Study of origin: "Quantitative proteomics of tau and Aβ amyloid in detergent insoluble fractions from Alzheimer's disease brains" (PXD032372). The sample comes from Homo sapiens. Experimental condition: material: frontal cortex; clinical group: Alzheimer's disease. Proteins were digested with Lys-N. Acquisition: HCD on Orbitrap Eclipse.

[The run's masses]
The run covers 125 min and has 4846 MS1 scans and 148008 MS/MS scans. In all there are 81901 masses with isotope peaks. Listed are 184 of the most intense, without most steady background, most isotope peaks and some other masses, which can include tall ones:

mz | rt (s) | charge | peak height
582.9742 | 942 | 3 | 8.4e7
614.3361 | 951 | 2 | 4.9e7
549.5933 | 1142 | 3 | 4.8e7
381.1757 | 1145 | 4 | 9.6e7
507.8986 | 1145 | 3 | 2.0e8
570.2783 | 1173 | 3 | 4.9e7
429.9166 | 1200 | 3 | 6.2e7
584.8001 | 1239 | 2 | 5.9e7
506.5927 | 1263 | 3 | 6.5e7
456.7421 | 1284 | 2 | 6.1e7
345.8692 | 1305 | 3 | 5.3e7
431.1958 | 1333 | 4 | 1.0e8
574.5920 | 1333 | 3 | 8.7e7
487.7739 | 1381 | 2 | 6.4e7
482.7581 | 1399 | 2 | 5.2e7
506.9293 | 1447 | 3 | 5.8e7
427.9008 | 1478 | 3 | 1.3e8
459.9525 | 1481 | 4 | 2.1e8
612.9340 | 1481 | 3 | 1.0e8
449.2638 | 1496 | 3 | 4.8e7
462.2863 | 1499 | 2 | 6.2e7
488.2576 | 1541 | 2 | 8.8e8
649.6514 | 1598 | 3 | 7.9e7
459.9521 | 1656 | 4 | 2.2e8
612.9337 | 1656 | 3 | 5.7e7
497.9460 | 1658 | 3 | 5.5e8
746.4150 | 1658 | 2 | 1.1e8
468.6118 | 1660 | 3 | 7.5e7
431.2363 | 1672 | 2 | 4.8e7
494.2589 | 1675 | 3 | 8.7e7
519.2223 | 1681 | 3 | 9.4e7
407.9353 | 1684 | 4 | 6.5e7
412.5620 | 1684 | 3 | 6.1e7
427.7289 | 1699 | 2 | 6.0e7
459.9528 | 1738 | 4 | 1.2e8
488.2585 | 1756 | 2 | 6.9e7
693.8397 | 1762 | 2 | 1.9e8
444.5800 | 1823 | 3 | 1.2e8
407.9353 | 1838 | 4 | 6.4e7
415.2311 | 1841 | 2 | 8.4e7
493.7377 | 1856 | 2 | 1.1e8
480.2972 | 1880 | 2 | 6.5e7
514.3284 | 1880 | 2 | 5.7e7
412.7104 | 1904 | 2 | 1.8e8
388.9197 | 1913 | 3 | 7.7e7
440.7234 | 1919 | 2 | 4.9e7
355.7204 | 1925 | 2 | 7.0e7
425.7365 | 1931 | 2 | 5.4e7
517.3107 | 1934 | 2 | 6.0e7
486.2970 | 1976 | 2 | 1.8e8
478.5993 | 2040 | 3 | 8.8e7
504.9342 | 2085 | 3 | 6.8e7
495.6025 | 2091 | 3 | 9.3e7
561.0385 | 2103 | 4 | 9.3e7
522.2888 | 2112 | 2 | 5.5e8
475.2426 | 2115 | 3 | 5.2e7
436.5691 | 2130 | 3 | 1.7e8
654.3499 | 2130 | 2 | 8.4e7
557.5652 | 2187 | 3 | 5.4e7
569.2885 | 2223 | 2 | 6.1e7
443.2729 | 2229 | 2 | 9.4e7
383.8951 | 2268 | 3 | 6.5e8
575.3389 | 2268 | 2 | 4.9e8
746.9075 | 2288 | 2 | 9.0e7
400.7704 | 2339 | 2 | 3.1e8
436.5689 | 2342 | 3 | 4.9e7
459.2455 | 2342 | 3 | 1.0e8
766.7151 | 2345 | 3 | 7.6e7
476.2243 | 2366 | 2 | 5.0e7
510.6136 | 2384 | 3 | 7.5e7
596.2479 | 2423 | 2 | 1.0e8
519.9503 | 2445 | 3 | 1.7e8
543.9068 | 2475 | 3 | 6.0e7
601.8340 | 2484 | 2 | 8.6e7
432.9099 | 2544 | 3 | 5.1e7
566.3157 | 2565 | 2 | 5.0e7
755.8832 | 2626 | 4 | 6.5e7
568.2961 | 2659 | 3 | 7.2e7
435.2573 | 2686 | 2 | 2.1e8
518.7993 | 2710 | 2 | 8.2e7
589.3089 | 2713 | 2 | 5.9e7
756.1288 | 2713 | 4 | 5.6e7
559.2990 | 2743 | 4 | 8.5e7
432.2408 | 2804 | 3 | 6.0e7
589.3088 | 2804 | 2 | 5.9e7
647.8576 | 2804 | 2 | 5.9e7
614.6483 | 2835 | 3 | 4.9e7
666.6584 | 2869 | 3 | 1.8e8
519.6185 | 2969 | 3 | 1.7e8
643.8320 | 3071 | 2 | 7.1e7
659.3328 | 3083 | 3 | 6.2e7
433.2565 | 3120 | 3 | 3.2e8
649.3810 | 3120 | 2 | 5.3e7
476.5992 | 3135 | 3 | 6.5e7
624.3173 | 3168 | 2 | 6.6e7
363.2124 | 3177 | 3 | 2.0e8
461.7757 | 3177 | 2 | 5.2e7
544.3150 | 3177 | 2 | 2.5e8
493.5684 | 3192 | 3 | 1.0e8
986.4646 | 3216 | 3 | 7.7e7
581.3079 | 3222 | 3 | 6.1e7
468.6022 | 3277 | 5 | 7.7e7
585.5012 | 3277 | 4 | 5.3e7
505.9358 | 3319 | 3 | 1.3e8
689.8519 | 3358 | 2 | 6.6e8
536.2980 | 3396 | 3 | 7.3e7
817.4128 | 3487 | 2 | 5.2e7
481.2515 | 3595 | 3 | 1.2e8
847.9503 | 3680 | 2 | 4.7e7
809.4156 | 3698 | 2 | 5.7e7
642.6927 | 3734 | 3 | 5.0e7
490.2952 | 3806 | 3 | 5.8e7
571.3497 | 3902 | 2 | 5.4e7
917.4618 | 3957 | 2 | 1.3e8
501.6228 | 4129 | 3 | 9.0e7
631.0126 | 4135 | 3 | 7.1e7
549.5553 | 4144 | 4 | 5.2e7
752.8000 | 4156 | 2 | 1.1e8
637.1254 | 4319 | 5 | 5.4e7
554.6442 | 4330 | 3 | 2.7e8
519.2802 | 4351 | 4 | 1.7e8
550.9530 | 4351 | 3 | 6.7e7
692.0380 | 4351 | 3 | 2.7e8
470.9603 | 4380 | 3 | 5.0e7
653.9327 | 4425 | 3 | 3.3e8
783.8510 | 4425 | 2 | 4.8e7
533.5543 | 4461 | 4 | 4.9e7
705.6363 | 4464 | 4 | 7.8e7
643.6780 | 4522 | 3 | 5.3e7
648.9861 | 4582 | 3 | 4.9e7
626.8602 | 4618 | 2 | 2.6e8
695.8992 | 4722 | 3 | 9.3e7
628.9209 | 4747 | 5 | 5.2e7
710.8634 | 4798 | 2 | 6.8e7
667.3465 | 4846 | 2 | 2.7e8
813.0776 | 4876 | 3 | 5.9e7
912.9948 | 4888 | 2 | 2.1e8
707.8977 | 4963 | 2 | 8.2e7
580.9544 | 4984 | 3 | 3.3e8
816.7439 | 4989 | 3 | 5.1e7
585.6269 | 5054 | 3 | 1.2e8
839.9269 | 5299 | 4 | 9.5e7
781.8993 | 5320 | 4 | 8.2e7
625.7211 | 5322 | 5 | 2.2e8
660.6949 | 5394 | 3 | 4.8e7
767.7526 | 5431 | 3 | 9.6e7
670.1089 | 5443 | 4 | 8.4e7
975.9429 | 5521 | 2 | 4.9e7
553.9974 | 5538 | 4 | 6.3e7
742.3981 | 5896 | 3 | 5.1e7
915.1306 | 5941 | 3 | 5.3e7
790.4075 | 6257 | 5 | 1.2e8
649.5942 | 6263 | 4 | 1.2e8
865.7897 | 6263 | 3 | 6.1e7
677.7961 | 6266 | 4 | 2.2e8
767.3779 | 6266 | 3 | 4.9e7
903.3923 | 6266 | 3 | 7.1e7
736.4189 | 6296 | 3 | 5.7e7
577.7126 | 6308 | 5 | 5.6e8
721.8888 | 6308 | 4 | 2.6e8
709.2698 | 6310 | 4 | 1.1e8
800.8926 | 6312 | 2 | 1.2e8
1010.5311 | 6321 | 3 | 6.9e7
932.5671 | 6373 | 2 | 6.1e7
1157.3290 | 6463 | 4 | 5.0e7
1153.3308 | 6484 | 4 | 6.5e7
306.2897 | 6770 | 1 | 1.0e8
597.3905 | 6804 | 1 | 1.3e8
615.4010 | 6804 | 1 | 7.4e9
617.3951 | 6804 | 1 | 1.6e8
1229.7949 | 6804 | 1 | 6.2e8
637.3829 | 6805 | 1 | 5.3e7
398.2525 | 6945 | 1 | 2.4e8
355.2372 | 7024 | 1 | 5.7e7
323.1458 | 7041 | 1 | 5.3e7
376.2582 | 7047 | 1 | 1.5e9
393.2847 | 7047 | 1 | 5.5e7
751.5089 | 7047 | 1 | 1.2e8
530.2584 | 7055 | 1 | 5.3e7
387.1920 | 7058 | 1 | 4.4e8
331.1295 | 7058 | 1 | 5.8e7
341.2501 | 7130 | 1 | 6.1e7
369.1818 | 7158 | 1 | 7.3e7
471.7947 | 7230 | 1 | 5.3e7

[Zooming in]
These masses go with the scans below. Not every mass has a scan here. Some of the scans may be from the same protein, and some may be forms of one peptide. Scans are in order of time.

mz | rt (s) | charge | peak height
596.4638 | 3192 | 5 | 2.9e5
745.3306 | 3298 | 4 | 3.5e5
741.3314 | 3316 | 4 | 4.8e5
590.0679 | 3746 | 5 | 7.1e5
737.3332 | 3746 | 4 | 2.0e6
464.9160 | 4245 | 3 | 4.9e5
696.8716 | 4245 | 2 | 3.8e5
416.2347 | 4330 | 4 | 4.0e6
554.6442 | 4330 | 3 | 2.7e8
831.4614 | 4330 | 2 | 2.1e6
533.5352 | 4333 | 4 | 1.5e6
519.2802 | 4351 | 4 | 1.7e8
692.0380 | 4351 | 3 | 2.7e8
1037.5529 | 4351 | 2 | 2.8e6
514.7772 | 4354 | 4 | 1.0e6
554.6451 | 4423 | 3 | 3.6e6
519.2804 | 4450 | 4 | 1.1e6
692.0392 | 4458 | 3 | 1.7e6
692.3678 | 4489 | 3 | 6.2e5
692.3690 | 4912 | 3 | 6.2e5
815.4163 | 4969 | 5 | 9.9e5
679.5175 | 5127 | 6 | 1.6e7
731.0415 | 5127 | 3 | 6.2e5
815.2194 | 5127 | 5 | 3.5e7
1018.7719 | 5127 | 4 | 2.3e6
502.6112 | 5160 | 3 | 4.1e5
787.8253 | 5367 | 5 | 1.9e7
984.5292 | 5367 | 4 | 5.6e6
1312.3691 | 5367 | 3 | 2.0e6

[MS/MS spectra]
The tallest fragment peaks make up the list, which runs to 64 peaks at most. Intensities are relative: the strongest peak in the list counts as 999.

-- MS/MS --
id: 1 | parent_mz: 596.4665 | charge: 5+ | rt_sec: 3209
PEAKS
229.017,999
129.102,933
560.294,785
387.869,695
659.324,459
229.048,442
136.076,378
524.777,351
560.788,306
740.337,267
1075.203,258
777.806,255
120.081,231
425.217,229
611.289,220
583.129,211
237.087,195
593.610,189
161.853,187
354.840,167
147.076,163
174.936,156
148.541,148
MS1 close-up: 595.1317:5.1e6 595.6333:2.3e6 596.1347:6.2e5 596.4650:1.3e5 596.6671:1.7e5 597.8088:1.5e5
Best hit: KEIRTQYEAM[Oxidation]ASSNM[Oxidation]HEAEEWYRS (very likely)
Source protein: Glial fibrillary acidic protein (GFAP, P14136)
Matched peaks: [(136.076, "imm Y"), (425.217, "y3"), (524.777, "b8++"), (560.294, "b9++"), (611.289, "y4"), (740.337, "y5"), (777.806, "y12++")]

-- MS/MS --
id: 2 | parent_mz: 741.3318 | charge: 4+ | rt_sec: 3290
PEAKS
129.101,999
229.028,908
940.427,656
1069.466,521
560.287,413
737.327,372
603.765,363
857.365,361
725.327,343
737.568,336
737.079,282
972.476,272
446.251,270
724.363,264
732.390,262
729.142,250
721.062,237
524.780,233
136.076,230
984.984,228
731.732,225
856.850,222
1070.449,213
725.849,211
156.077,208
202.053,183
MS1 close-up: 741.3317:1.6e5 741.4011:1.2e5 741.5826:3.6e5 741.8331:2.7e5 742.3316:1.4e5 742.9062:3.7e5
Best hit: KEIRTQYEAMASSNM[Oxidation]HEAEEWYRS (likely); alternatively KEIRTQYEAM[Oxidation]ASSNMHEAEEWYRS (long shot)
Same sequence; the site is what is uncertain.
Source protein: Glial fibrillary acidic protein (GFAP, P14136)
Matched peaks (first sequence): [(136.076, "imm Y"), (524.780, "b8++"), (560.287, "b9++"), (603.765, "y9++"), (737.079, "parent-NH3++++"), (737.327, "parent-NH3++++ 13C"), (856.850, "y14++"), (940.427, "y7"), (1069.466, "y8")]

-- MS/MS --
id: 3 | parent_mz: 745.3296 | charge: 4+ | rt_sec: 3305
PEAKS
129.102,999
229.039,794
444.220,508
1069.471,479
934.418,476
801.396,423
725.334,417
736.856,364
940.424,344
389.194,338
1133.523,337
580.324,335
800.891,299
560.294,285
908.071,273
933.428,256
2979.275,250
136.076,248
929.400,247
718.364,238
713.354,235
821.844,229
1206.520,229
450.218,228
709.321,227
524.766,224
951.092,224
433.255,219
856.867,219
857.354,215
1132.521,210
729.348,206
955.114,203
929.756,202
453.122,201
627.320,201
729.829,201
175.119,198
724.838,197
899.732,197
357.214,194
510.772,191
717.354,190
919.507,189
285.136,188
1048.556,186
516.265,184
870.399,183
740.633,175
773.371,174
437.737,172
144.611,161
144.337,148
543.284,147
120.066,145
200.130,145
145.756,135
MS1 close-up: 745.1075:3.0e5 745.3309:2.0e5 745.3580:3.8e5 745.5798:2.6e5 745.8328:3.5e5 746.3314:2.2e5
Best hit: KEIRTQYEAM[Oxidation]ASSNM[Oxidation]HEAEEWYRS (very likely)
Source protein: Glial fibrillary acidic protein (GFAP, P14136)
Matched peaks: [(136.076, "imm Y"), (516.265, "b8-NH3++"), (524.766, "b8++"), (560.294, "b9++"), (856.867, "y14++"), (919.507, "b7"), (940.424, "y7"), (1048.556, "b8"), (1069.471, "y8"), (1206.520, "y9")]

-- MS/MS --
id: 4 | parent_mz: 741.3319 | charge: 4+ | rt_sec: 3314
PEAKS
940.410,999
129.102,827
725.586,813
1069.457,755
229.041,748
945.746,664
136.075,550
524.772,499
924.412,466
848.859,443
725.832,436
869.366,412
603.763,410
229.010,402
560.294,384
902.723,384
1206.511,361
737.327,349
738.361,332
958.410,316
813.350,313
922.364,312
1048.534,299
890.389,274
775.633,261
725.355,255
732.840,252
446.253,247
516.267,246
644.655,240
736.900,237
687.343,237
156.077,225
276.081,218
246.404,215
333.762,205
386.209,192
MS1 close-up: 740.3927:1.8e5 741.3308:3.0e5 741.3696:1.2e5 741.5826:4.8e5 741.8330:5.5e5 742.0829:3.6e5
Relative to scan 3, the neutral mass is about 15.99 Da lighter. Shared peaks include that scan's b8, b8++, b9++, y7, y8 and y9. Moved by the same mass, divided by the ion's charge: scan 3's y14++ to 848.859.
Best hit: KEIRTQYEAM[Oxidation]ASSNMHEAEEWYRS (likely); alternatively KEIRTQYEAMASSNM[Oxidation]HEAEEWYRS (long shot)
Same sequence; the site is what is uncertain.
Source protein: Glial fibrillary acidic protein (GFAP, P14136)
Matched peaks (first sequence): [(136.075, "imm Y"), (516.267, "b8-NH3++"), (524.772, "b8++"), (560.294, "b9++"), (603.763, "y9++"), (813.350, "y13++"), (848.859, "y14++"), (869.366, "y6"), (922.364, "y15++"), (940.410, "y7"), (1048.534, "b8"), (1069.457, "y8"), (1206.511, "y9")]

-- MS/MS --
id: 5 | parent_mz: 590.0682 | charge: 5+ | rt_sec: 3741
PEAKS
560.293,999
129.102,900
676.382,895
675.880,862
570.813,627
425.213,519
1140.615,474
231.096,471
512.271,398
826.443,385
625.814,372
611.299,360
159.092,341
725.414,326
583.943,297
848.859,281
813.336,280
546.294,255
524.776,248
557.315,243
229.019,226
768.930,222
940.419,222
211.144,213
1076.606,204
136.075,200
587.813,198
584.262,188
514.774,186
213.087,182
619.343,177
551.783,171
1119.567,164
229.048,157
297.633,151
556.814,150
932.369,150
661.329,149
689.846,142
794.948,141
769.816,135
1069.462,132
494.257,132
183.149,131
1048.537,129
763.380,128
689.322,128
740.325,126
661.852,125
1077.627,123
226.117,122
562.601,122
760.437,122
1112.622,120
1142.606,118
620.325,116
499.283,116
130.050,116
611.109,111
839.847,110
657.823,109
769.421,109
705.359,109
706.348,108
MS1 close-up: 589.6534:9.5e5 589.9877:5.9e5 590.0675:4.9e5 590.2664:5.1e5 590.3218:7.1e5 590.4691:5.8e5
Relative to scan 3, this peptide measures about 31.98 Da lighter. Shared peaks include that scan's b8, b8++, b9++, y7 and y8.
Best hit: KEIRTQYEAMASSNMHEAEEWYRS (very likely)
Source protein: Glial fibrillary acidic protein (GFAP, P14136)
Matched peaks: [(136.075, "imm Y"), (159.092, "imm W"), (297.633, "y4-NH3++"), (425.213, "y3"), (524.776, "b8++"), (551.783, "b9-NH3++"), (560.293, "b9++"), (611.299, "y4"), (625.814, "b10++"), (661.329, "b11++"), (740.325, "y5"), (769.816, "y12++"), (813.336, "y13++"), (839.847, "y14-H2O++"), (848.859, "y14++"), (940.419, "y7"), (1048.537, "b8"), (1069.462, "y8"), (1119.567, "b9")]

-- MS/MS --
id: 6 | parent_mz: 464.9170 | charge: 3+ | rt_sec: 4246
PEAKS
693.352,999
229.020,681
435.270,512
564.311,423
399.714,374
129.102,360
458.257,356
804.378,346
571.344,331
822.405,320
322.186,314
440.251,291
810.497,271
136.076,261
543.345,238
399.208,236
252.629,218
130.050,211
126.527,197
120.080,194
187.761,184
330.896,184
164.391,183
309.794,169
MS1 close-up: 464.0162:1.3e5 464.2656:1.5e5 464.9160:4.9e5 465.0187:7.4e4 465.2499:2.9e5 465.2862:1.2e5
Best hit: KIESLEEEIRF (near certain)
Source protein: Glial fibrillary acidic protein (GFAP, P14136)
Matched peaks: [(120.080, "imm F"), (322.186, "y2"), (435.270, "y3"), (440.251, "b4-H2O"), (458.257, "b4"), (543.345, "a5"), (564.311, "y4"), (571.344, "b5"), (693.352, "y5"), (804.378, "y6-H2O"), (822.405, "y6")]

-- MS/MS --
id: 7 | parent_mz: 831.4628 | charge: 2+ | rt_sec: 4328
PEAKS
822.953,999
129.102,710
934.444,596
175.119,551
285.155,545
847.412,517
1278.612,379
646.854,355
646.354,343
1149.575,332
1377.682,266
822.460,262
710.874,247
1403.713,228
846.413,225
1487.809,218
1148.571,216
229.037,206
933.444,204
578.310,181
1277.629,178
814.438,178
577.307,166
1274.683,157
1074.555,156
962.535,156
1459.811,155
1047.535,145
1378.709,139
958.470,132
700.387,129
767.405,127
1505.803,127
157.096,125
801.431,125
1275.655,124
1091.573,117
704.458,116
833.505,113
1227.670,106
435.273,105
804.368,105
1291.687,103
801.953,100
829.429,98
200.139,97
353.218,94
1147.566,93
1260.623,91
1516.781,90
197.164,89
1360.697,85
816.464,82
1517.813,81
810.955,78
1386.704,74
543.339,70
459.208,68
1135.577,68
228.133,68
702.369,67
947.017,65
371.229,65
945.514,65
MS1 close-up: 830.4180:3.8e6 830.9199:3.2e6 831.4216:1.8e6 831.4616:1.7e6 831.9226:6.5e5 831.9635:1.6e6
Against scan 6, the neutral mass is about 269.18 Da heavier. Shifted by that mass: scan 6's y3 to 704.458 (y5 here), y4 to 833.505 (y6 here), y5 to 962.535 (y7 here), y6 to 1091.573 (y8 here).
Best hit: KIESLEEEIRFLR (near certain)
Source protein: Glial fibrillary acidic protein (GFAP, P14136)
Matched peaks: [(175.119, "y1"), (353.218, "b3-H2O"), (371.229, "b3"), (435.273, "y3"), (459.208, "internal ESLE"), (646.354, "y10++"), (646.854, "y10++ 13C"), (700.387, "b6"), (702.369, "y11-NH3++"), (704.458, "y5"), (710.874, "y11++"), (767.405, "y12++"), (801.431, "a7"), (816.464, "y6-NH3"), (822.460, "parent-H2O++"), (822.953, "parent-NH3++"), (829.429, "b7"), (833.505, "y6"), (945.514, "y7-NH3"), (958.470, "b8"), (962.535, "y7"), (1074.555, "y8-NH3"), (1091.573, "y8"), (1227.670, "b10"), (1274.683, "y10-NH3"), (1291.687, "y10"), (1403.713, "y11-NH3"), (1459.811, "a12"), (1487.809, "b12"), (1516.781, "y12-NH3")]
Looks chimeric with: GVQVETISPGDGRTFP, 2+, precursor 830.42. Ions: b2 157.096, b3 285.155, y5 577.307, y8 846.413, y9 933.444, y11 1147.566

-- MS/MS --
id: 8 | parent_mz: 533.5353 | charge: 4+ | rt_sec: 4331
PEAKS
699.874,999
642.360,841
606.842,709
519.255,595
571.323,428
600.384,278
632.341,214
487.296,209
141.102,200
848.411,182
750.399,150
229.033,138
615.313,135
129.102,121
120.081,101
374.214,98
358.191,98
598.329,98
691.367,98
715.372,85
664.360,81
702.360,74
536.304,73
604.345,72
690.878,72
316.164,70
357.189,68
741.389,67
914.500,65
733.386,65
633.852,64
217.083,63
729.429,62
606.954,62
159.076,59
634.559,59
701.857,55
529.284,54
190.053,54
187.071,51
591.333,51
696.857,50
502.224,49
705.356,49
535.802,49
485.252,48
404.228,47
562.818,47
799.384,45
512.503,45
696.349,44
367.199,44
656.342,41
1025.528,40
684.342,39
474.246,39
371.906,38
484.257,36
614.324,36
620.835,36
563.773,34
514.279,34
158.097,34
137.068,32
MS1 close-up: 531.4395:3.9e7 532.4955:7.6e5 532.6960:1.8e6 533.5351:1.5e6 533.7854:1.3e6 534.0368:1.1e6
Best hit: [Carbamidomethyl]-KFADLTDAAARNAELLRQA (toss-up)
Source protein: Glial fibrillary acidic protein (GFAP, P14136), if the peptide is right
Matched peaks: [(120.081, "imm F"), (158.097, "b2-H2O++"), (159.076, "internal AD-CO"), (187.071, "internal AD"), (217.083, "internal TD"), (316.164, "b2-NH3"), (357.189, "y3-NH3"), (358.191, "b6-H2O++"), (367.199, "b6++"), (374.214, "y3"), (404.228, "b3"), (487.296, "y4"), (502.224, "b4-NH3"), (519.255, "b4"), (529.284, "parent-NH3++++"), (535.802, "y9++"), (562.818, "y10-NH3++"), (571.323, "y10++"), (598.329, "y11-NH3++"), (600.384, "y5"), (604.345, "a5"), (606.842, "y11++"), (614.324, "b5-H2O"), (615.313, "b5-NH3"), (632.341, "b5"), (633.852, "y12-NH3++"), (642.360, "y12++"), (690.878, "y13-H2O++"), (691.367, "y13-NH3++"), (699.874, "y13++"), (701.857, "b13++"), (702.360, "b13++ 13C"), (715.372, "b6-H2O"), (729.429, "y6"), (733.386, "b6"), (741.389, "y14-H2O++"), (750.399, "y14++"), (848.411, "b7"), (914.500, "y8")]

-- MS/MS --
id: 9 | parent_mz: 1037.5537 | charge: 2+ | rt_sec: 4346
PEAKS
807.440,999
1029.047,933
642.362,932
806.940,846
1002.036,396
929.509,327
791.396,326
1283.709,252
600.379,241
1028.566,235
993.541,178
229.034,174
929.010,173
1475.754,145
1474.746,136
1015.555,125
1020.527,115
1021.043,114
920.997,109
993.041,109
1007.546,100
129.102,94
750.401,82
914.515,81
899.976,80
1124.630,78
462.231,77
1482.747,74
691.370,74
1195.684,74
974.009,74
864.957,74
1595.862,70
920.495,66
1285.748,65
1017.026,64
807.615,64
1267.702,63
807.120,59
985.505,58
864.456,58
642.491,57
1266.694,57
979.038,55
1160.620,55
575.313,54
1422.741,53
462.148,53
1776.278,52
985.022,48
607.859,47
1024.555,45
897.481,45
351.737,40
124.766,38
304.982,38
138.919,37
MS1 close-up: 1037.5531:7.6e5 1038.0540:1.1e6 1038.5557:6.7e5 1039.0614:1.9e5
Best hit: KFADLTDAAARNAELLRQA (near certain)
Source protein: Glial fibrillary acidic protein (GFAP, P14136)
Matched peaks: [(462.231, "b4"), (575.313, "b5"), (600.379, "y5"), (642.362, "y12++"), (691.370, "y13-NH3++"), (750.401, "y14++"), (791.396, "b7"), (806.940, "y15++"), (807.440, "y15++ 13C"), (864.456, "y16++"), (864.957, "y16++ 13C"), (897.481, "y8-NH3"), (899.976, "y17++"), (914.515, "y8"), (920.495, "b17-NH3++"), (920.997, "b17-NH3++ 13C"), (929.010, "b17++"), (929.509, "b17++ 13C"), (993.041, "b18++"), (993.541, "b18++ 13C"), (1028.566, "parent-H2O++"), (1029.047, "parent-NH3++"), (1124.630, "y10-NH3"), (1160.620, "b11"), (1266.694, "y12-NH3"), (1267.702, "y12-NH3 13C"), (1283.709, "y12"), (1474.746, "b14"), (1475.754, "b14 13C"), (1482.747, "y14-NH3"), (1595.862, "y15-NH3")]

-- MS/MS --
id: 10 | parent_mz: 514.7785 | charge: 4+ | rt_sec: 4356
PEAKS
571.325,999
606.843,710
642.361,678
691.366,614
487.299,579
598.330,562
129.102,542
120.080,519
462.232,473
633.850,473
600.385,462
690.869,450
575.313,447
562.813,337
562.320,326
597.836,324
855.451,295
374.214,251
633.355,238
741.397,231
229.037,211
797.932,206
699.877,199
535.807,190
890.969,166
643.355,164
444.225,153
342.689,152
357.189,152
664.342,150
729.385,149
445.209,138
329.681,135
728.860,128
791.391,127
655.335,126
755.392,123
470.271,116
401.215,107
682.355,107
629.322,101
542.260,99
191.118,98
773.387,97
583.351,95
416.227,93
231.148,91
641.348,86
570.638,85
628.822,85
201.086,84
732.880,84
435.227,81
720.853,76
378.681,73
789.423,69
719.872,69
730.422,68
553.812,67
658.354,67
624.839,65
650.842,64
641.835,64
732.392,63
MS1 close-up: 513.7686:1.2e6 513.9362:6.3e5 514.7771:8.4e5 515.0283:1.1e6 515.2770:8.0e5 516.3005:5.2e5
Best hit: KFADLTD[Dehydrated]AAARNAELLRQA (toss-up); alternatively KFADLT[Dehydrated]DAAARNAELLRQA (toss-up)
Same sequence; the site is what is uncertain.
Source protein: Glial fibrillary acidic protein (GFAP, P14136), if the peptide is right
Matched peaks (first sequence): [(120.080, "imm F"), (201.086, "y2-NH3"), (329.681, "b6-H2O++"), (357.189, "y3-NH3"), (374.214, "y3"), (378.681, "b7-NH3++"), (444.225, "b4-H2O"), (445.209, "b4-NH3"), (462.232, "b4"), (470.271, "y4-NH3"), (487.299, "y4"), (535.807, "y9++"), (562.320, "y10-H2O++"), (562.813, "y10-NH3++"), (570.638, "y16+++"), (571.325, "y10++"), (575.313, "b5"), (583.351, "y5-NH3"), (597.836, "y11-H2O++"), (598.330, "y11-NH3++"), (600.385, "y5"), (606.843, "y11++"), (628.822, "b12++"), (629.322, "b12++ 13C"), (633.355, "y12-H2O++"), (633.850, "y12-NH3++"), (642.361, "y12++"), (655.335, "b13-H2O++"), (658.354, "b6-H2O"), (664.342, "b13++"), (682.355, "y13-NH3++"), (690.869, "y13++"), (691.366, "y13++ 13C"), (728.860, "b14++"), (732.392, "y14-H2O++"), (732.880, "y14-NH3++"), (741.397, "y14++"), (773.387, "b7"), (789.423, "y15-NH3++"), (797.932, "y15++"), (855.451, "y16++"), (890.969, "y17++")]

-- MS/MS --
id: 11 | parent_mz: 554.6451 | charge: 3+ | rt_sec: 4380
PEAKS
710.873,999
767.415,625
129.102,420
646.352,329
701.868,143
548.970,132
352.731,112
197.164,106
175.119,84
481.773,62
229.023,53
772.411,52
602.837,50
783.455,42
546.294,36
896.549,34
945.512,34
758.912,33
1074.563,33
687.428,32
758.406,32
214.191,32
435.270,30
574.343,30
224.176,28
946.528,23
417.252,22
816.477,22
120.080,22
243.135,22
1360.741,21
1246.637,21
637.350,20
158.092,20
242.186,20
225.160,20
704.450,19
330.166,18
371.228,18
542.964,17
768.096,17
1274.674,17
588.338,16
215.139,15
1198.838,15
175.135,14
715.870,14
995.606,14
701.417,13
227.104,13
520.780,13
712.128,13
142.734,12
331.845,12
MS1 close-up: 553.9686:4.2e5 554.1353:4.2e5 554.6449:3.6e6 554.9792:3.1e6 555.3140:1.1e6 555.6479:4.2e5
The same neutral mass as scan 7, at another charge. The peaks in common include scan 7's b3, y1, y3, y5, y10++, y11++ and y12++.
Best hit: KIESLEEEIRFLR (near certain)
Source protein: Glial fibrillary acidic protein (GFAP, P14136)
Matched peaks: [(120.080, "imm F"), (158.092, "y1-NH3"), (175.119, "y1"), (214.191, "a2"), (215.139, "internal IE-CO"), (224.176, "b2-H2O"), (225.160, "b2-NH3"), (242.186, "b2"), (243.135, "internal IE"), (330.166, "internal IES"), (352.731, "y5++"), (371.228, "b3"), (417.252, "y6++"), (435.270, "y3"), (481.773, "y7++"), (546.294, "y8++"), (548.970, "parent-NH3+++"), (574.343, "y4-NH3"), (602.837, "y9++"), (637.350, "y10-H2O++"), (646.352, "y10++"), (687.428, "y5-NH3"), (701.868, "y11-H2O++"), (704.450, "y5"), (710.873, "y11++"), (758.406, "y12-H2O++"), (758.912, "y12-H2O++ 13C"), (767.415, "y12++"), (816.477, "y6-NH3"), (945.512, "y7-NH3"), (1074.563, "y8-NH3"), (1274.674, "y10-NH3")]

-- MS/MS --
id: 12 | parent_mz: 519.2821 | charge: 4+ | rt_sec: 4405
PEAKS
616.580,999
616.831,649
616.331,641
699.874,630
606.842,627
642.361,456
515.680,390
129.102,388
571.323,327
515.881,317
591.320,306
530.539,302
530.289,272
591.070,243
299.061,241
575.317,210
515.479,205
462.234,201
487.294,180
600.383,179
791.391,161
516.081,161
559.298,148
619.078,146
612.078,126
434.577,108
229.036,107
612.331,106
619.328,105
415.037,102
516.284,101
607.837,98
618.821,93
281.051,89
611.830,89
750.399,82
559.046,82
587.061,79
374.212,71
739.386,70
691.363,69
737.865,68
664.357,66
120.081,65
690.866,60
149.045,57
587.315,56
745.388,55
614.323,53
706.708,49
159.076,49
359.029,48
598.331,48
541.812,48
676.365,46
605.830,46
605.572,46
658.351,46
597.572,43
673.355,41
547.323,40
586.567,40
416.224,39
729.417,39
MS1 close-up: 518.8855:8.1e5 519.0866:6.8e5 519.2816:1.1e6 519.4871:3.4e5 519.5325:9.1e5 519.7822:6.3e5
The same neutral mass as scan 9, in a different charge state. Shared peaks include that scan's b4, b5, b7, y5, y12++ and y14++.
Best hit: KFADLTDAAARNAELLRQA (near certain)
Source protein: Glial fibrillary acidic protein (GFAP, P14136)
Matched peaks: [(120.081, "imm F"), (374.212, "y3"), (462.234, "b4"), (487.294, "y4"), (547.323, "a5"), (571.323, "y10++"), (575.317, "b5"), (598.331, "y11-NH3++"), (600.383, "y5"), (606.842, "y11++"), (642.361, "y12++"), (658.351, "b6-H2O"), (676.365, "b6"), (690.866, "y13-H2O++"), (691.363, "y13-NH3++"), (699.874, "y13++"), (729.417, "y6"), (737.865, "b14++"), (750.399, "y14++"), (791.391, "b7")]

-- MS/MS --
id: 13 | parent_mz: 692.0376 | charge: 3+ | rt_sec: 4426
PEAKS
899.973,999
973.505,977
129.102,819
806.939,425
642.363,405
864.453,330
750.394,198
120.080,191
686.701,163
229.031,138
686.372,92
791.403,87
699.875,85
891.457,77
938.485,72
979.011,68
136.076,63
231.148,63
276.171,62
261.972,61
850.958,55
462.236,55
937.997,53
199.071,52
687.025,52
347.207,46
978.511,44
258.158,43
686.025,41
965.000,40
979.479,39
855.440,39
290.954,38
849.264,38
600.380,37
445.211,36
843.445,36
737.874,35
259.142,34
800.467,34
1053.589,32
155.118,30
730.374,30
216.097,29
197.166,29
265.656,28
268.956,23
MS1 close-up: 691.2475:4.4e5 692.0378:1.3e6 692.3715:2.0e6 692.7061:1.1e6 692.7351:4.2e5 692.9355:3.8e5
Same neutral mass as scan 9, in a different charge state. The peaks in common include scan 9's b4, b7, y5, y12++, y14++, y15++, y16++ and y17++.
Best hit: KFADLTDAAARNAELLRQA (near certain)
Source protein: Glial fibrillary acidic protein (GFAP, P14136)
Matched peaks: [(120.080, "imm F"), (258.158, "b2-H2O"), (259.142, "b2-NH3"), (276.171, "b2"), (347.207, "b3"), (445.211, "b4-NH3"), (462.236, "b4"), (600.380, "y5"), (642.363, "y12++"), (686.025, "parent-H2O+++"), (686.372, "parent-NH3+++"), (686.701, "parent-NH3+++ 13C"), (699.875, "y13++"), (737.874, "b14++"), (750.394, "y14++"), (791.403, "b7"), (800.467, "y7"), (806.939, "y15++"), (850.958, "b16++"), (855.440, "y16-H2O++"), (864.453, "y16++"), (891.457, "y17-NH3++"), (899.973, "y17++"), (965.000, "y18-NH3++"), (973.505, "y18++"), (1053.589, "y9-NH3")]

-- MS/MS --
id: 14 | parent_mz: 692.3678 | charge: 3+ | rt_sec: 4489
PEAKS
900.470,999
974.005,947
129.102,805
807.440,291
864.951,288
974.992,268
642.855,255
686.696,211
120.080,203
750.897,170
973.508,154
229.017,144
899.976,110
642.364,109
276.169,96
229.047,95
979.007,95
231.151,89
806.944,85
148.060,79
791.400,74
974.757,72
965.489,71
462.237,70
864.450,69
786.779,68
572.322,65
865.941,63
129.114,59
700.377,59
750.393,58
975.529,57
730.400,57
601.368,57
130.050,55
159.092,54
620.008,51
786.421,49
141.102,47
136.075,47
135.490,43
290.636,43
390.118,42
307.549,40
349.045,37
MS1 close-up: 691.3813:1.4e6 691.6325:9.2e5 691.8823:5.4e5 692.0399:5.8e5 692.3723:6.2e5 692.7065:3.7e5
Against scan 12, this peptide measures about 0.98 Da heavier. The peaks in common include scan 12's b4 and b7. Shifted by that mass, divided by the ion's charge: that scan's y5 to 601.368, y6 to 730.400, y12++ to 642.855, y13++ to 700.377, y14++ to 750.897.
Best hit: KFADLTDAAARNAELLRQ[Deamidated]A (very likely); alternatively KFADLTDAAARN[Deamidated]AELLRQA (long shot)
Same sequence; the site is what is uncertain.
Source protein: Glial fibrillary acidic protein (GFAP, P14136)
Matched peaks (first sequence): [(120.080, "imm F"), (129.114, "imm R"), (276.169, "b2"), (462.237, "b4"), (601.368, "y5"), (642.855, "y12++"), (686.696, "parent-NH3+++"), (700.377, "y13++"), (730.400, "y6"), (750.897, "y14++"), (791.400, "b7"), (807.440, "y15++"), (864.951, "y16++"), (900.470, "y17++"), (965.489, "y18-NH3++"), (974.005, "y18++")]

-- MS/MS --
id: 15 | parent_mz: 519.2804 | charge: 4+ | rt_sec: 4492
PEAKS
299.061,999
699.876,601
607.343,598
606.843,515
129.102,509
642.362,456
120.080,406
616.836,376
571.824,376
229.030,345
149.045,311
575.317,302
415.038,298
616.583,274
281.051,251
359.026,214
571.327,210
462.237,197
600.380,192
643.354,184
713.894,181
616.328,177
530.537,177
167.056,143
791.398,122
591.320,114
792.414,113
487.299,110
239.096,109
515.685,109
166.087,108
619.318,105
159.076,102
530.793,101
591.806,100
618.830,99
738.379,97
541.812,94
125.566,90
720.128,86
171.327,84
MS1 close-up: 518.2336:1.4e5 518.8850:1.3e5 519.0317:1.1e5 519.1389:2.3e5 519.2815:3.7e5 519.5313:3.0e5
Same neutral mass as scan 9, at another charge, but 2 min later. Recurring here: that scan's b4, b5, b7, y5 and y12++.
Best hit: KFADLTDAAARNAELLRQA (very likely)
Source protein: Glial fibrillary acidic protein (GFAP, P14136)
Matched peaks: [(120.080, "imm F"), (462.237, "b4"), (487.299, "y4"), (571.327, "y10++"), (575.317, "b5"), (600.380, "y5"), (606.843, "y11++"), (607.343, "y11++ 13C"), (642.362, "y12++"), (699.876, "y13++"), (791.398, "b7")]

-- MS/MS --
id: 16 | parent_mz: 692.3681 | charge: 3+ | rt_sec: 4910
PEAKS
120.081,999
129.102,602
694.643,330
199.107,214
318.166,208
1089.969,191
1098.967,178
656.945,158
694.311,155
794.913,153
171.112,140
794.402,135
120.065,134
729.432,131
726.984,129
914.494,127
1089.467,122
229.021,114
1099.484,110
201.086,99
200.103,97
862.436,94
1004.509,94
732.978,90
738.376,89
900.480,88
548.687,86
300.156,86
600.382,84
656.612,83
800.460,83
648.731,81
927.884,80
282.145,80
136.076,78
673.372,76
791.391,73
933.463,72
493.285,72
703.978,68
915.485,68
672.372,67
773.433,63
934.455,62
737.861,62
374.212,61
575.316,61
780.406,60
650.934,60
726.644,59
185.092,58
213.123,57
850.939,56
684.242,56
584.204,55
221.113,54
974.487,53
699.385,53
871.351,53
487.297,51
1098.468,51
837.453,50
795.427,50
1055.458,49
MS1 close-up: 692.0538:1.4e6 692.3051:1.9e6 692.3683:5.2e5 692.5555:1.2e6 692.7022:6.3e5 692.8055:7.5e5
Against scan 12, this peptide measures about 0.98 Da heavier. Recurring here: scan 12's b5, b7, y3, y4, y5 and y6.
Best hit: KFADLTDAAARN[Deamidated]AELLRQA (toss-up); alternatively KFADLTDAAAR[Deamidated]NAELLRQA (long shot)
Same sequence; the site is what is uncertain.
Source protein: Glial fibrillary acidic protein (GFAP, P14136)
Matched peaks (first sequence): [(120.081, "imm F"), (200.103, "y2-H2O"), (201.086, "y2-NH3"), (300.156, "internal ADL"), (374.212, "y3"), (487.297, "y4"), (575.316, "b5"), (600.382, "y5"), (729.432, "y6"), (791.391, "b7"), (794.913, "b15++"), (800.460, "y7"), (862.436, "b8"), (915.485, "y8"), (933.463, "b9"), (1004.509, "b10")]

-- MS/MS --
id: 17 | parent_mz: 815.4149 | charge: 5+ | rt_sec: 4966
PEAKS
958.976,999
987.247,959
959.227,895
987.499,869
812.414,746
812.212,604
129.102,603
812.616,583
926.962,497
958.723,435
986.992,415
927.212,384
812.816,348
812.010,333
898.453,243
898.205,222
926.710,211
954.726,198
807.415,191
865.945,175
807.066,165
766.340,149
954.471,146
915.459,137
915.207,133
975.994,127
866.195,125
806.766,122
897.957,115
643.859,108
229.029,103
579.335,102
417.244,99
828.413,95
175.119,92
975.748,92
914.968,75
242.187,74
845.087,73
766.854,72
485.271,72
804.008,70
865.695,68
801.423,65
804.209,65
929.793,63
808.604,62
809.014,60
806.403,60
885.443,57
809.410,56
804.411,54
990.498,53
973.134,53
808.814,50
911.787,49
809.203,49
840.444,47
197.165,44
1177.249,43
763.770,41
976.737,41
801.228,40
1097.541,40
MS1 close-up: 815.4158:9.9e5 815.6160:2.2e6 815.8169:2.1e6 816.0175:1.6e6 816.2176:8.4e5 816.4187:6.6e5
Best hit: KLQDETNLRLEAEN[Deamidated]NLAAYRQEADEATLARLDLER (long shot); alternatively KLQDETN[Deamidated]LRLEAENNLAAYRQEADEATLARLDLER (long shot); alternatively KLQDETNLRLEAENN[Deamidated]LAAYRQEADEATLARLDLER (long shot)
Same sequence; the site is what is uncertain.
Source protein: Glial fibrillary acidic protein (GFAP, P14136), if the peptide is right
Matched peaks (first sequence): [(175.119, "y1"), (242.187, "b2"), (417.244, "y3"), (485.271, "b4"), (579.335, "y10++"), (643.859, "y11++"), (801.423, "y14++"), (806.766, "y21+++"), (812.010, "parent-NH3^5"), (812.212, "parent-NH3^5 13C"), (812.414, "parent-NH3^5 13C2"), (812.616, "parent-NH3^5 13C3"), (828.413, "b14++"), (845.087, "y22+++"), (885.443, "b15++"), (911.787, "y24+++"), (929.793, "b24+++")]

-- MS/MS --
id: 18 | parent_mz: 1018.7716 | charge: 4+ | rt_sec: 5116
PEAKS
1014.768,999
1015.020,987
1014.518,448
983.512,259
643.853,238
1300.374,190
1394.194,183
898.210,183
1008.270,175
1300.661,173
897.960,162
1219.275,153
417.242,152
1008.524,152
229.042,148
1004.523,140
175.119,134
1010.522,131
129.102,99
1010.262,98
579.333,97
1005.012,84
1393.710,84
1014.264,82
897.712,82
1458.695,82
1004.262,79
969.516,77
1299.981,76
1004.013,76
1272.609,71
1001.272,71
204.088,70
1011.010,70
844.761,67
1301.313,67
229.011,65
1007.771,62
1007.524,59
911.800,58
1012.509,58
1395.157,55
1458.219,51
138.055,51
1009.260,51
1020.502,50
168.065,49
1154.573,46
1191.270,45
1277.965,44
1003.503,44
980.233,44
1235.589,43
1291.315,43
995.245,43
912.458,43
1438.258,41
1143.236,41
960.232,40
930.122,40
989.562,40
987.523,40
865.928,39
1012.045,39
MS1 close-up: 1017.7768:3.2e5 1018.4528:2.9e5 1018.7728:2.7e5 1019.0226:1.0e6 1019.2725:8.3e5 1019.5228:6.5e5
Best hit: KLQDETNLRLEAENNLAAYRQEADEATLARLDLER (toss-up)
Source protein: Glial fibrillary acidic protein (GFAP, P14136), if the peptide is right
Matched peaks: [(175.119, "y1"), (417.242, "y3"), (579.333, "y10++"), (643.853, "y11++"), (844.761, "y22+++"), (1003.503, "b18-H2O++"), (1004.013, "b18-NH3++"), (1004.523, "b18-NH3++ 13C"), (1012.509, "b18++"), (1014.264, "parent-H2O++++"), (1014.518, "parent-NH3++++"), (1014.768, "parent-NH3++++ 13C"), (1015.020, "parent-NH3++++ 13C2"), (1143.236, "b30+++"), (1219.275, "b32+++"), (1299.981, "b34+++"), (1300.661, "b22++"), (1393.710, "b24++"), (1458.219, "b25++")]

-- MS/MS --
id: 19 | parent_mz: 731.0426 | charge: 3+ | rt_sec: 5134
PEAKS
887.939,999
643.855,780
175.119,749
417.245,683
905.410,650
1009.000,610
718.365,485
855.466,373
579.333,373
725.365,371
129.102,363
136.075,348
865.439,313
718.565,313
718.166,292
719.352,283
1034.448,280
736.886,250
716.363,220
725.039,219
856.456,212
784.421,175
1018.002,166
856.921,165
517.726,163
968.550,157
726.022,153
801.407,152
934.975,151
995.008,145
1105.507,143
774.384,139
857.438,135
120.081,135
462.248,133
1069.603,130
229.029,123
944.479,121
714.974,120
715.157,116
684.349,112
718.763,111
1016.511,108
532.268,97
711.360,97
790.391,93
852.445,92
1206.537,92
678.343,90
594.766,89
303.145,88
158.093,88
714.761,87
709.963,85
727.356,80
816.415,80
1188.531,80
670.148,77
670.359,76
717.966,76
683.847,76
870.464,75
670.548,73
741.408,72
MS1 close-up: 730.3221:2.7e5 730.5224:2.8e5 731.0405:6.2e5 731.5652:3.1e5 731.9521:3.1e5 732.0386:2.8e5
Best hit: AAYRQEADEATLARLDLER (near certain)
Source protein: Glial fibrillary acidic protein (GFAP, P14136)
Matched peaks: [(136.075, "imm Y"), (158.093, "y1-NH3"), (175.119, "y1"), (417.245, "y3"), (462.248, "b4"), (517.726, "b9++"), (532.268, "y4"), (579.333, "y10++"), (594.766, "b11-H2O++"), (643.855, "y11++"), (719.352, "b6"), (725.039, "parent-H2O+++"), (725.365, "parent-NH3+++"), (736.886, "y13++"), (801.407, "y14++"), (855.466, "y7-NH3"), (856.921, "y15-NH3++"), (865.439, "y15++"), (887.939, "b16++"), (905.410, "b8"), (934.975, "y16-NH3++"), (944.479, "b17++"), (968.550, "y8-NH3"), (1009.000, "b18++"), (1016.511, "y17-NH3++"), (1034.448, "b9"), (1069.603, "y9-NH3"), (1188.531, "b11-H2O"), (1206.537, "b11")]

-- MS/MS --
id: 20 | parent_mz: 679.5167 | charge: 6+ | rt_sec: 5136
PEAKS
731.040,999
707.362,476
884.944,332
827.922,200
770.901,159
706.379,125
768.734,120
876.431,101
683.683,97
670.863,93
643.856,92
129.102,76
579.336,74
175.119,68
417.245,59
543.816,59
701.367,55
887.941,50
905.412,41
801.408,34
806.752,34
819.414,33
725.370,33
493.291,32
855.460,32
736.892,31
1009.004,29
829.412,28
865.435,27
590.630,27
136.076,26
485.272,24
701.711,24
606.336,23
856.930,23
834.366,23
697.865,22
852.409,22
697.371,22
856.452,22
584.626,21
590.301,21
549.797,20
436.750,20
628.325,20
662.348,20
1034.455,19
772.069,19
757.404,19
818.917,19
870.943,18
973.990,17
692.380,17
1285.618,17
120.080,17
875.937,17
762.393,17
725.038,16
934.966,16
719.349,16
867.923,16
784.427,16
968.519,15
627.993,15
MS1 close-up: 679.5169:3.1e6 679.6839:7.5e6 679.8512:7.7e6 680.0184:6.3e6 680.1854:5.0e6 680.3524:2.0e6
Relative to scan 19, the neutral mass is about 1880.95 Da heavier. The two peak together, so the shorter may have broken off the longer in the ion source. The peaks in common include scan 19's y1, y3, y10++, y11++, y13++, y14++ and y15++.
Best hit: KLQDETNLRLEAENNLAAYRQEADEATLARLDLER (near certain)
Source protein: Glial fibrillary acidic protein (GFAP, P14136)
Matched peaks: [(136.076, "imm Y"), (175.119, "y1"), (417.245, "y3"), (436.750, "y7++"), (485.272, "b4"), (493.291, "y8++"), (543.816, "y9++"), (549.797, "b9++"), (579.336, "y10++"), (590.301, "b15+++"), (590.630, "b15+++ 13C"), (606.336, "b10++"), (627.993, "b16+++"), (628.325, "y5-NH3"), (643.856, "y11++"), (662.348, "b11-NH3++"), (670.863, "b11++"), (683.683, "y17+++"), (697.371, "b12-H2O++"), (697.865, "b12-NH3++"), (701.367, "y12++"), (706.379, "b12++"), (707.362, "y18+++"), (731.040, "y19+++"), (736.892, "y13++"), (762.393, "b13-NH3++"), (768.734, "y20+++"), (770.901, "b13++"), (784.427, "y6-NH3"), (801.408, "y14++"), (806.752, "y21+++"), (818.917, "b14-H2O++"), (819.414, "b14-NH3++"), (827.922, "b14++"), (829.412, "b7"), (855.460, "y7-NH3"), (856.930, "y15-NH3++"), (865.435, "y15++"), (875.937, "b15-H2O++"), (876.431, "b15-NH3++"), (884.944, "b15++"), (934.966, "y16-NH3++")]

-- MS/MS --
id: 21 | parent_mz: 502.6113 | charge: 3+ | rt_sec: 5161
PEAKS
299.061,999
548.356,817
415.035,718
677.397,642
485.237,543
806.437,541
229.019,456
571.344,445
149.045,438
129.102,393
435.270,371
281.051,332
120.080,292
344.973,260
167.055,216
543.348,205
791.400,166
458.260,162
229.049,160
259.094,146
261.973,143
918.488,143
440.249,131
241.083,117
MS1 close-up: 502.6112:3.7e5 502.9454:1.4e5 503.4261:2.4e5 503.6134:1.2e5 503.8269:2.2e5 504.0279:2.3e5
Relative to scan 6, the neutral mass is about 113.08 Da heavier. The peaks in common include scan 6's b4 and b5. Moved by the same mass: that scan's y2 to 435.270 (y3 here), y3 to 548.356 (y4 here), y4 to 677.397 (y5 here), y5 to 806.437 (y6 here).
Best hit: KIESLEEEIRFL (near certain)
Source protein: Glial fibrillary acidic protein (GFAP, P14136)
Matched peaks: [(120.080, "imm F"), (435.270, "y3"), (440.249, "b4-H2O"), (458.260, "b4"), (543.348, "a5"), (548.356, "y4"), (571.344, "b5"), (677.397, "y5"), (806.437, "y6")]

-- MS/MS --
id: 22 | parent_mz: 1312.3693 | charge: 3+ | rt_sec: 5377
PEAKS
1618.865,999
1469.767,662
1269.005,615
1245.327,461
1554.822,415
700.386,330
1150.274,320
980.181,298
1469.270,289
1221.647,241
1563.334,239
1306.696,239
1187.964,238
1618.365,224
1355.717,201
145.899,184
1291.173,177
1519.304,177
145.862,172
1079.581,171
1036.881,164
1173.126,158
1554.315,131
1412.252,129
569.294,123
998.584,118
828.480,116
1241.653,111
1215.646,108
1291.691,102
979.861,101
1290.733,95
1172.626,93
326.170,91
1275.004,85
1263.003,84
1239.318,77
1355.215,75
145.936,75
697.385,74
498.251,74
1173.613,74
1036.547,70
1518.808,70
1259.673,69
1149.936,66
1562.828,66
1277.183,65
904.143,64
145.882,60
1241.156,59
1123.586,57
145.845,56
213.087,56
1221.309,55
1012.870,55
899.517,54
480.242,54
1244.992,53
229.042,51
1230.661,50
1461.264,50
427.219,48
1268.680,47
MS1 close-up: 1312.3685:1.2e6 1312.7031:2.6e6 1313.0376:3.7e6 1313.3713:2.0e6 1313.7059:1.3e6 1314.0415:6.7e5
Best hit: KIHEEEVRELQEQLARQQVHVELDVAKPDLTAAL (toss-up)
Source protein: Glial fibrillary acidic protein (GFAP, P14136), if the peptide is right
Matched peaks: [(700.386, "y7"), (828.480, "y8"), (899.517, "y9"), (998.584, "y10"), (1172.626, "b19++"), (1173.126, "b19++ 13C"), (1241.156, "b20++"), (1241.653, "b20++ 13C"), (1306.696, "parent-NH3+++"), (1355.215, "b22++"), (1355.717, "y13"), (1469.270, "b24++"), (1469.767, "b24++ 13C"), (1518.808, "b25++"), (1519.304, "b25++ 13C"), (1554.315, "b26++"), (1554.822, "b26++ 13C"), (1618.365, "b27++")]

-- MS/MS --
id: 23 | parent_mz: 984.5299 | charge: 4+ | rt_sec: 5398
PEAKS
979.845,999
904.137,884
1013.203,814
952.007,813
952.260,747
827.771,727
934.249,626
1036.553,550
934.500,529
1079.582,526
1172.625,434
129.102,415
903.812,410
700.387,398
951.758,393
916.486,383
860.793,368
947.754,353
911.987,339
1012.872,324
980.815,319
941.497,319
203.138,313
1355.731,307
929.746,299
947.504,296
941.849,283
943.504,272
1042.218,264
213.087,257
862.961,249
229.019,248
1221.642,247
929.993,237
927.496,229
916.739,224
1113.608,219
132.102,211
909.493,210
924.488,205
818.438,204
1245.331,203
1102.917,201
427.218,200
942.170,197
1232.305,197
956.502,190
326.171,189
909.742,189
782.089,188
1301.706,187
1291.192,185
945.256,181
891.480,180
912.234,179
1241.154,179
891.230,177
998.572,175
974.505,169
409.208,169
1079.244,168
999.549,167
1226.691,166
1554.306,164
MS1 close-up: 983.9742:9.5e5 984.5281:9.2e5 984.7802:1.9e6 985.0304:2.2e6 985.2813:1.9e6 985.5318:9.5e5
Best hit: KIHEEEVRELQEQLARQQVHVELDVAKPDLTAAL (very likely)
Source protein: Glial fibrillary acidic protein (GFAP, P14136)
Matched peaks: [(132.102, "y1"), (203.138, "y2"), (326.171, "internal PDL"), (427.218, "internal PDLT"), (700.387, "y7"), (782.089, "b19+++"), (827.771, "b20+++"), (860.793, "b21+++"), (891.480, "y24+++"), (903.812, "b22+++"), (941.497, "b23+++"), (979.845, "b24+++"), (998.572, "y10"), (1012.872, "b25+++"), (1013.203, "b25+++ 13C"), (1036.553, "b26+++"), (1079.244, "b27+++"), (1079.582, "b27+++ 13C"), (1113.608, "y11"), (1172.625, "b19++"), (1226.691, "y12"), (1241.154, "b20++"), (1355.731, "y13"), (1554.306, "b26++")]

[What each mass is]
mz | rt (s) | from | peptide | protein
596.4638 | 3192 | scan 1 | KEIRTQYEAM[Oxidation]ASSNM[Oxidation]HEAEEWYRS | GFAP
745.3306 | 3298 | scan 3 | KEIRTQYEAM[Oxidation]ASSNM[Oxidation]HEAEEWYRS | GFAP
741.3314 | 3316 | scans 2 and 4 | KEIRTQYEAMASSNM[Oxidation]HEAEEWYRS (site uncertain) | GFAP
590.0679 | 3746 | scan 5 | KEIRTQYEAMASSNMHEAEEWYRS | GFAP
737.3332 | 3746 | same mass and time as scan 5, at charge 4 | KEIRTQYEAMASSNMHEAEEWYRS | GFAP
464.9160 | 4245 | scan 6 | KIESLEEEIRF | GFAP
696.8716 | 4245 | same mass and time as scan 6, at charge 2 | KIESLEEEIRF | GFAP
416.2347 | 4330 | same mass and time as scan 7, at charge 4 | KIESLEEEIRFLR | GFAP
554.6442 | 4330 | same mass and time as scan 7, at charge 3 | KIESLEEEIRFLR | GFAP
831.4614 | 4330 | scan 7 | KIESLEEEIRFLR | GFAP
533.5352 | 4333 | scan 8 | [Carbamidomethyl]-KFADLTDAAARNAELLRQA (uncertain) | GFAP, if the peptide is right
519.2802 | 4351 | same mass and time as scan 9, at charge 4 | KFADLTDAAARNAELLRQA | GFAP
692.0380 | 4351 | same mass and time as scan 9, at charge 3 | KFADLTDAAARNAELLRQA | GFAP
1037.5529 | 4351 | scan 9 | KFADLTDAAARNAELLRQA | GFAP
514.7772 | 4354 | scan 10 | KFADLTD[Dehydrated]AAARNAELLRQA (only a guess) | GFAP, if the peptide is right
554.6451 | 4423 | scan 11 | KIESLEEEIRFLR | GFAP
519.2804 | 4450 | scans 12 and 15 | KFADLTDAAARNAELLRQA | GFAP
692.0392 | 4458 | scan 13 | KFADLTDAAARNAELLRQA | GFAP
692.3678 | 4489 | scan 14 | KFADLTDAAARNAELLRQ[Deamidated]A (site uncertain) | GFAP
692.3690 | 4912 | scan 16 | KFADLTDAAARN[Deamidated]AELLRQA (site uncertain) | GFAP
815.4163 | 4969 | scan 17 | KLQDETNLRLEAEN[Deamidated]NLAAYRQEADEATLARLDLER (only a guess) | GFAP, if the peptide is right
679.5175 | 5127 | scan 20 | KLQDETNLRLEAENNLAAYRQEADEATLARLDLER | GFAP
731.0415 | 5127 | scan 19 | AAYRQEADEATLARLDLER | GFAP
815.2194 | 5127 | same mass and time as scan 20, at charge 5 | KLQDETNLRLEAENNLAAYRQEADEATLARLDLER | GFAP
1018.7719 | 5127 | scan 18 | KLQDETNLRLEAENNLAAYRQEADEATLARLDLER (uncertain) | GFAP, if the peptide is right
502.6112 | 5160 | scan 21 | KIESLEEEIRFL | GFAP
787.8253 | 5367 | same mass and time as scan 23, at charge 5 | KIHEEEVRELQEQLARQQVHVELDVAKPDLTAAL | GFAP
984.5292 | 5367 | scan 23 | KIHEEEVRELQEQLARQQVHVELDVAKPDLTAAL | GFAP
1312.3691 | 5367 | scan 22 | KIHEEEVRELQEQLARQQVHVELDVAKPDLTAAL (uncertain) | GFAP, if the peptide is right

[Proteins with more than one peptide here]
- Scans 1, 2, 3, 4, 5, 6, 7, 9, 11, 12, 13, 14, 15, 16, 19, 20, 21 and 23: 8 peptides of Glial fibrillary acidic protein (GFAP, P14136). These scans cover residues 154-278 of its 432 residues. Scans 8, 10, 17, 18 and 22 may belong here too.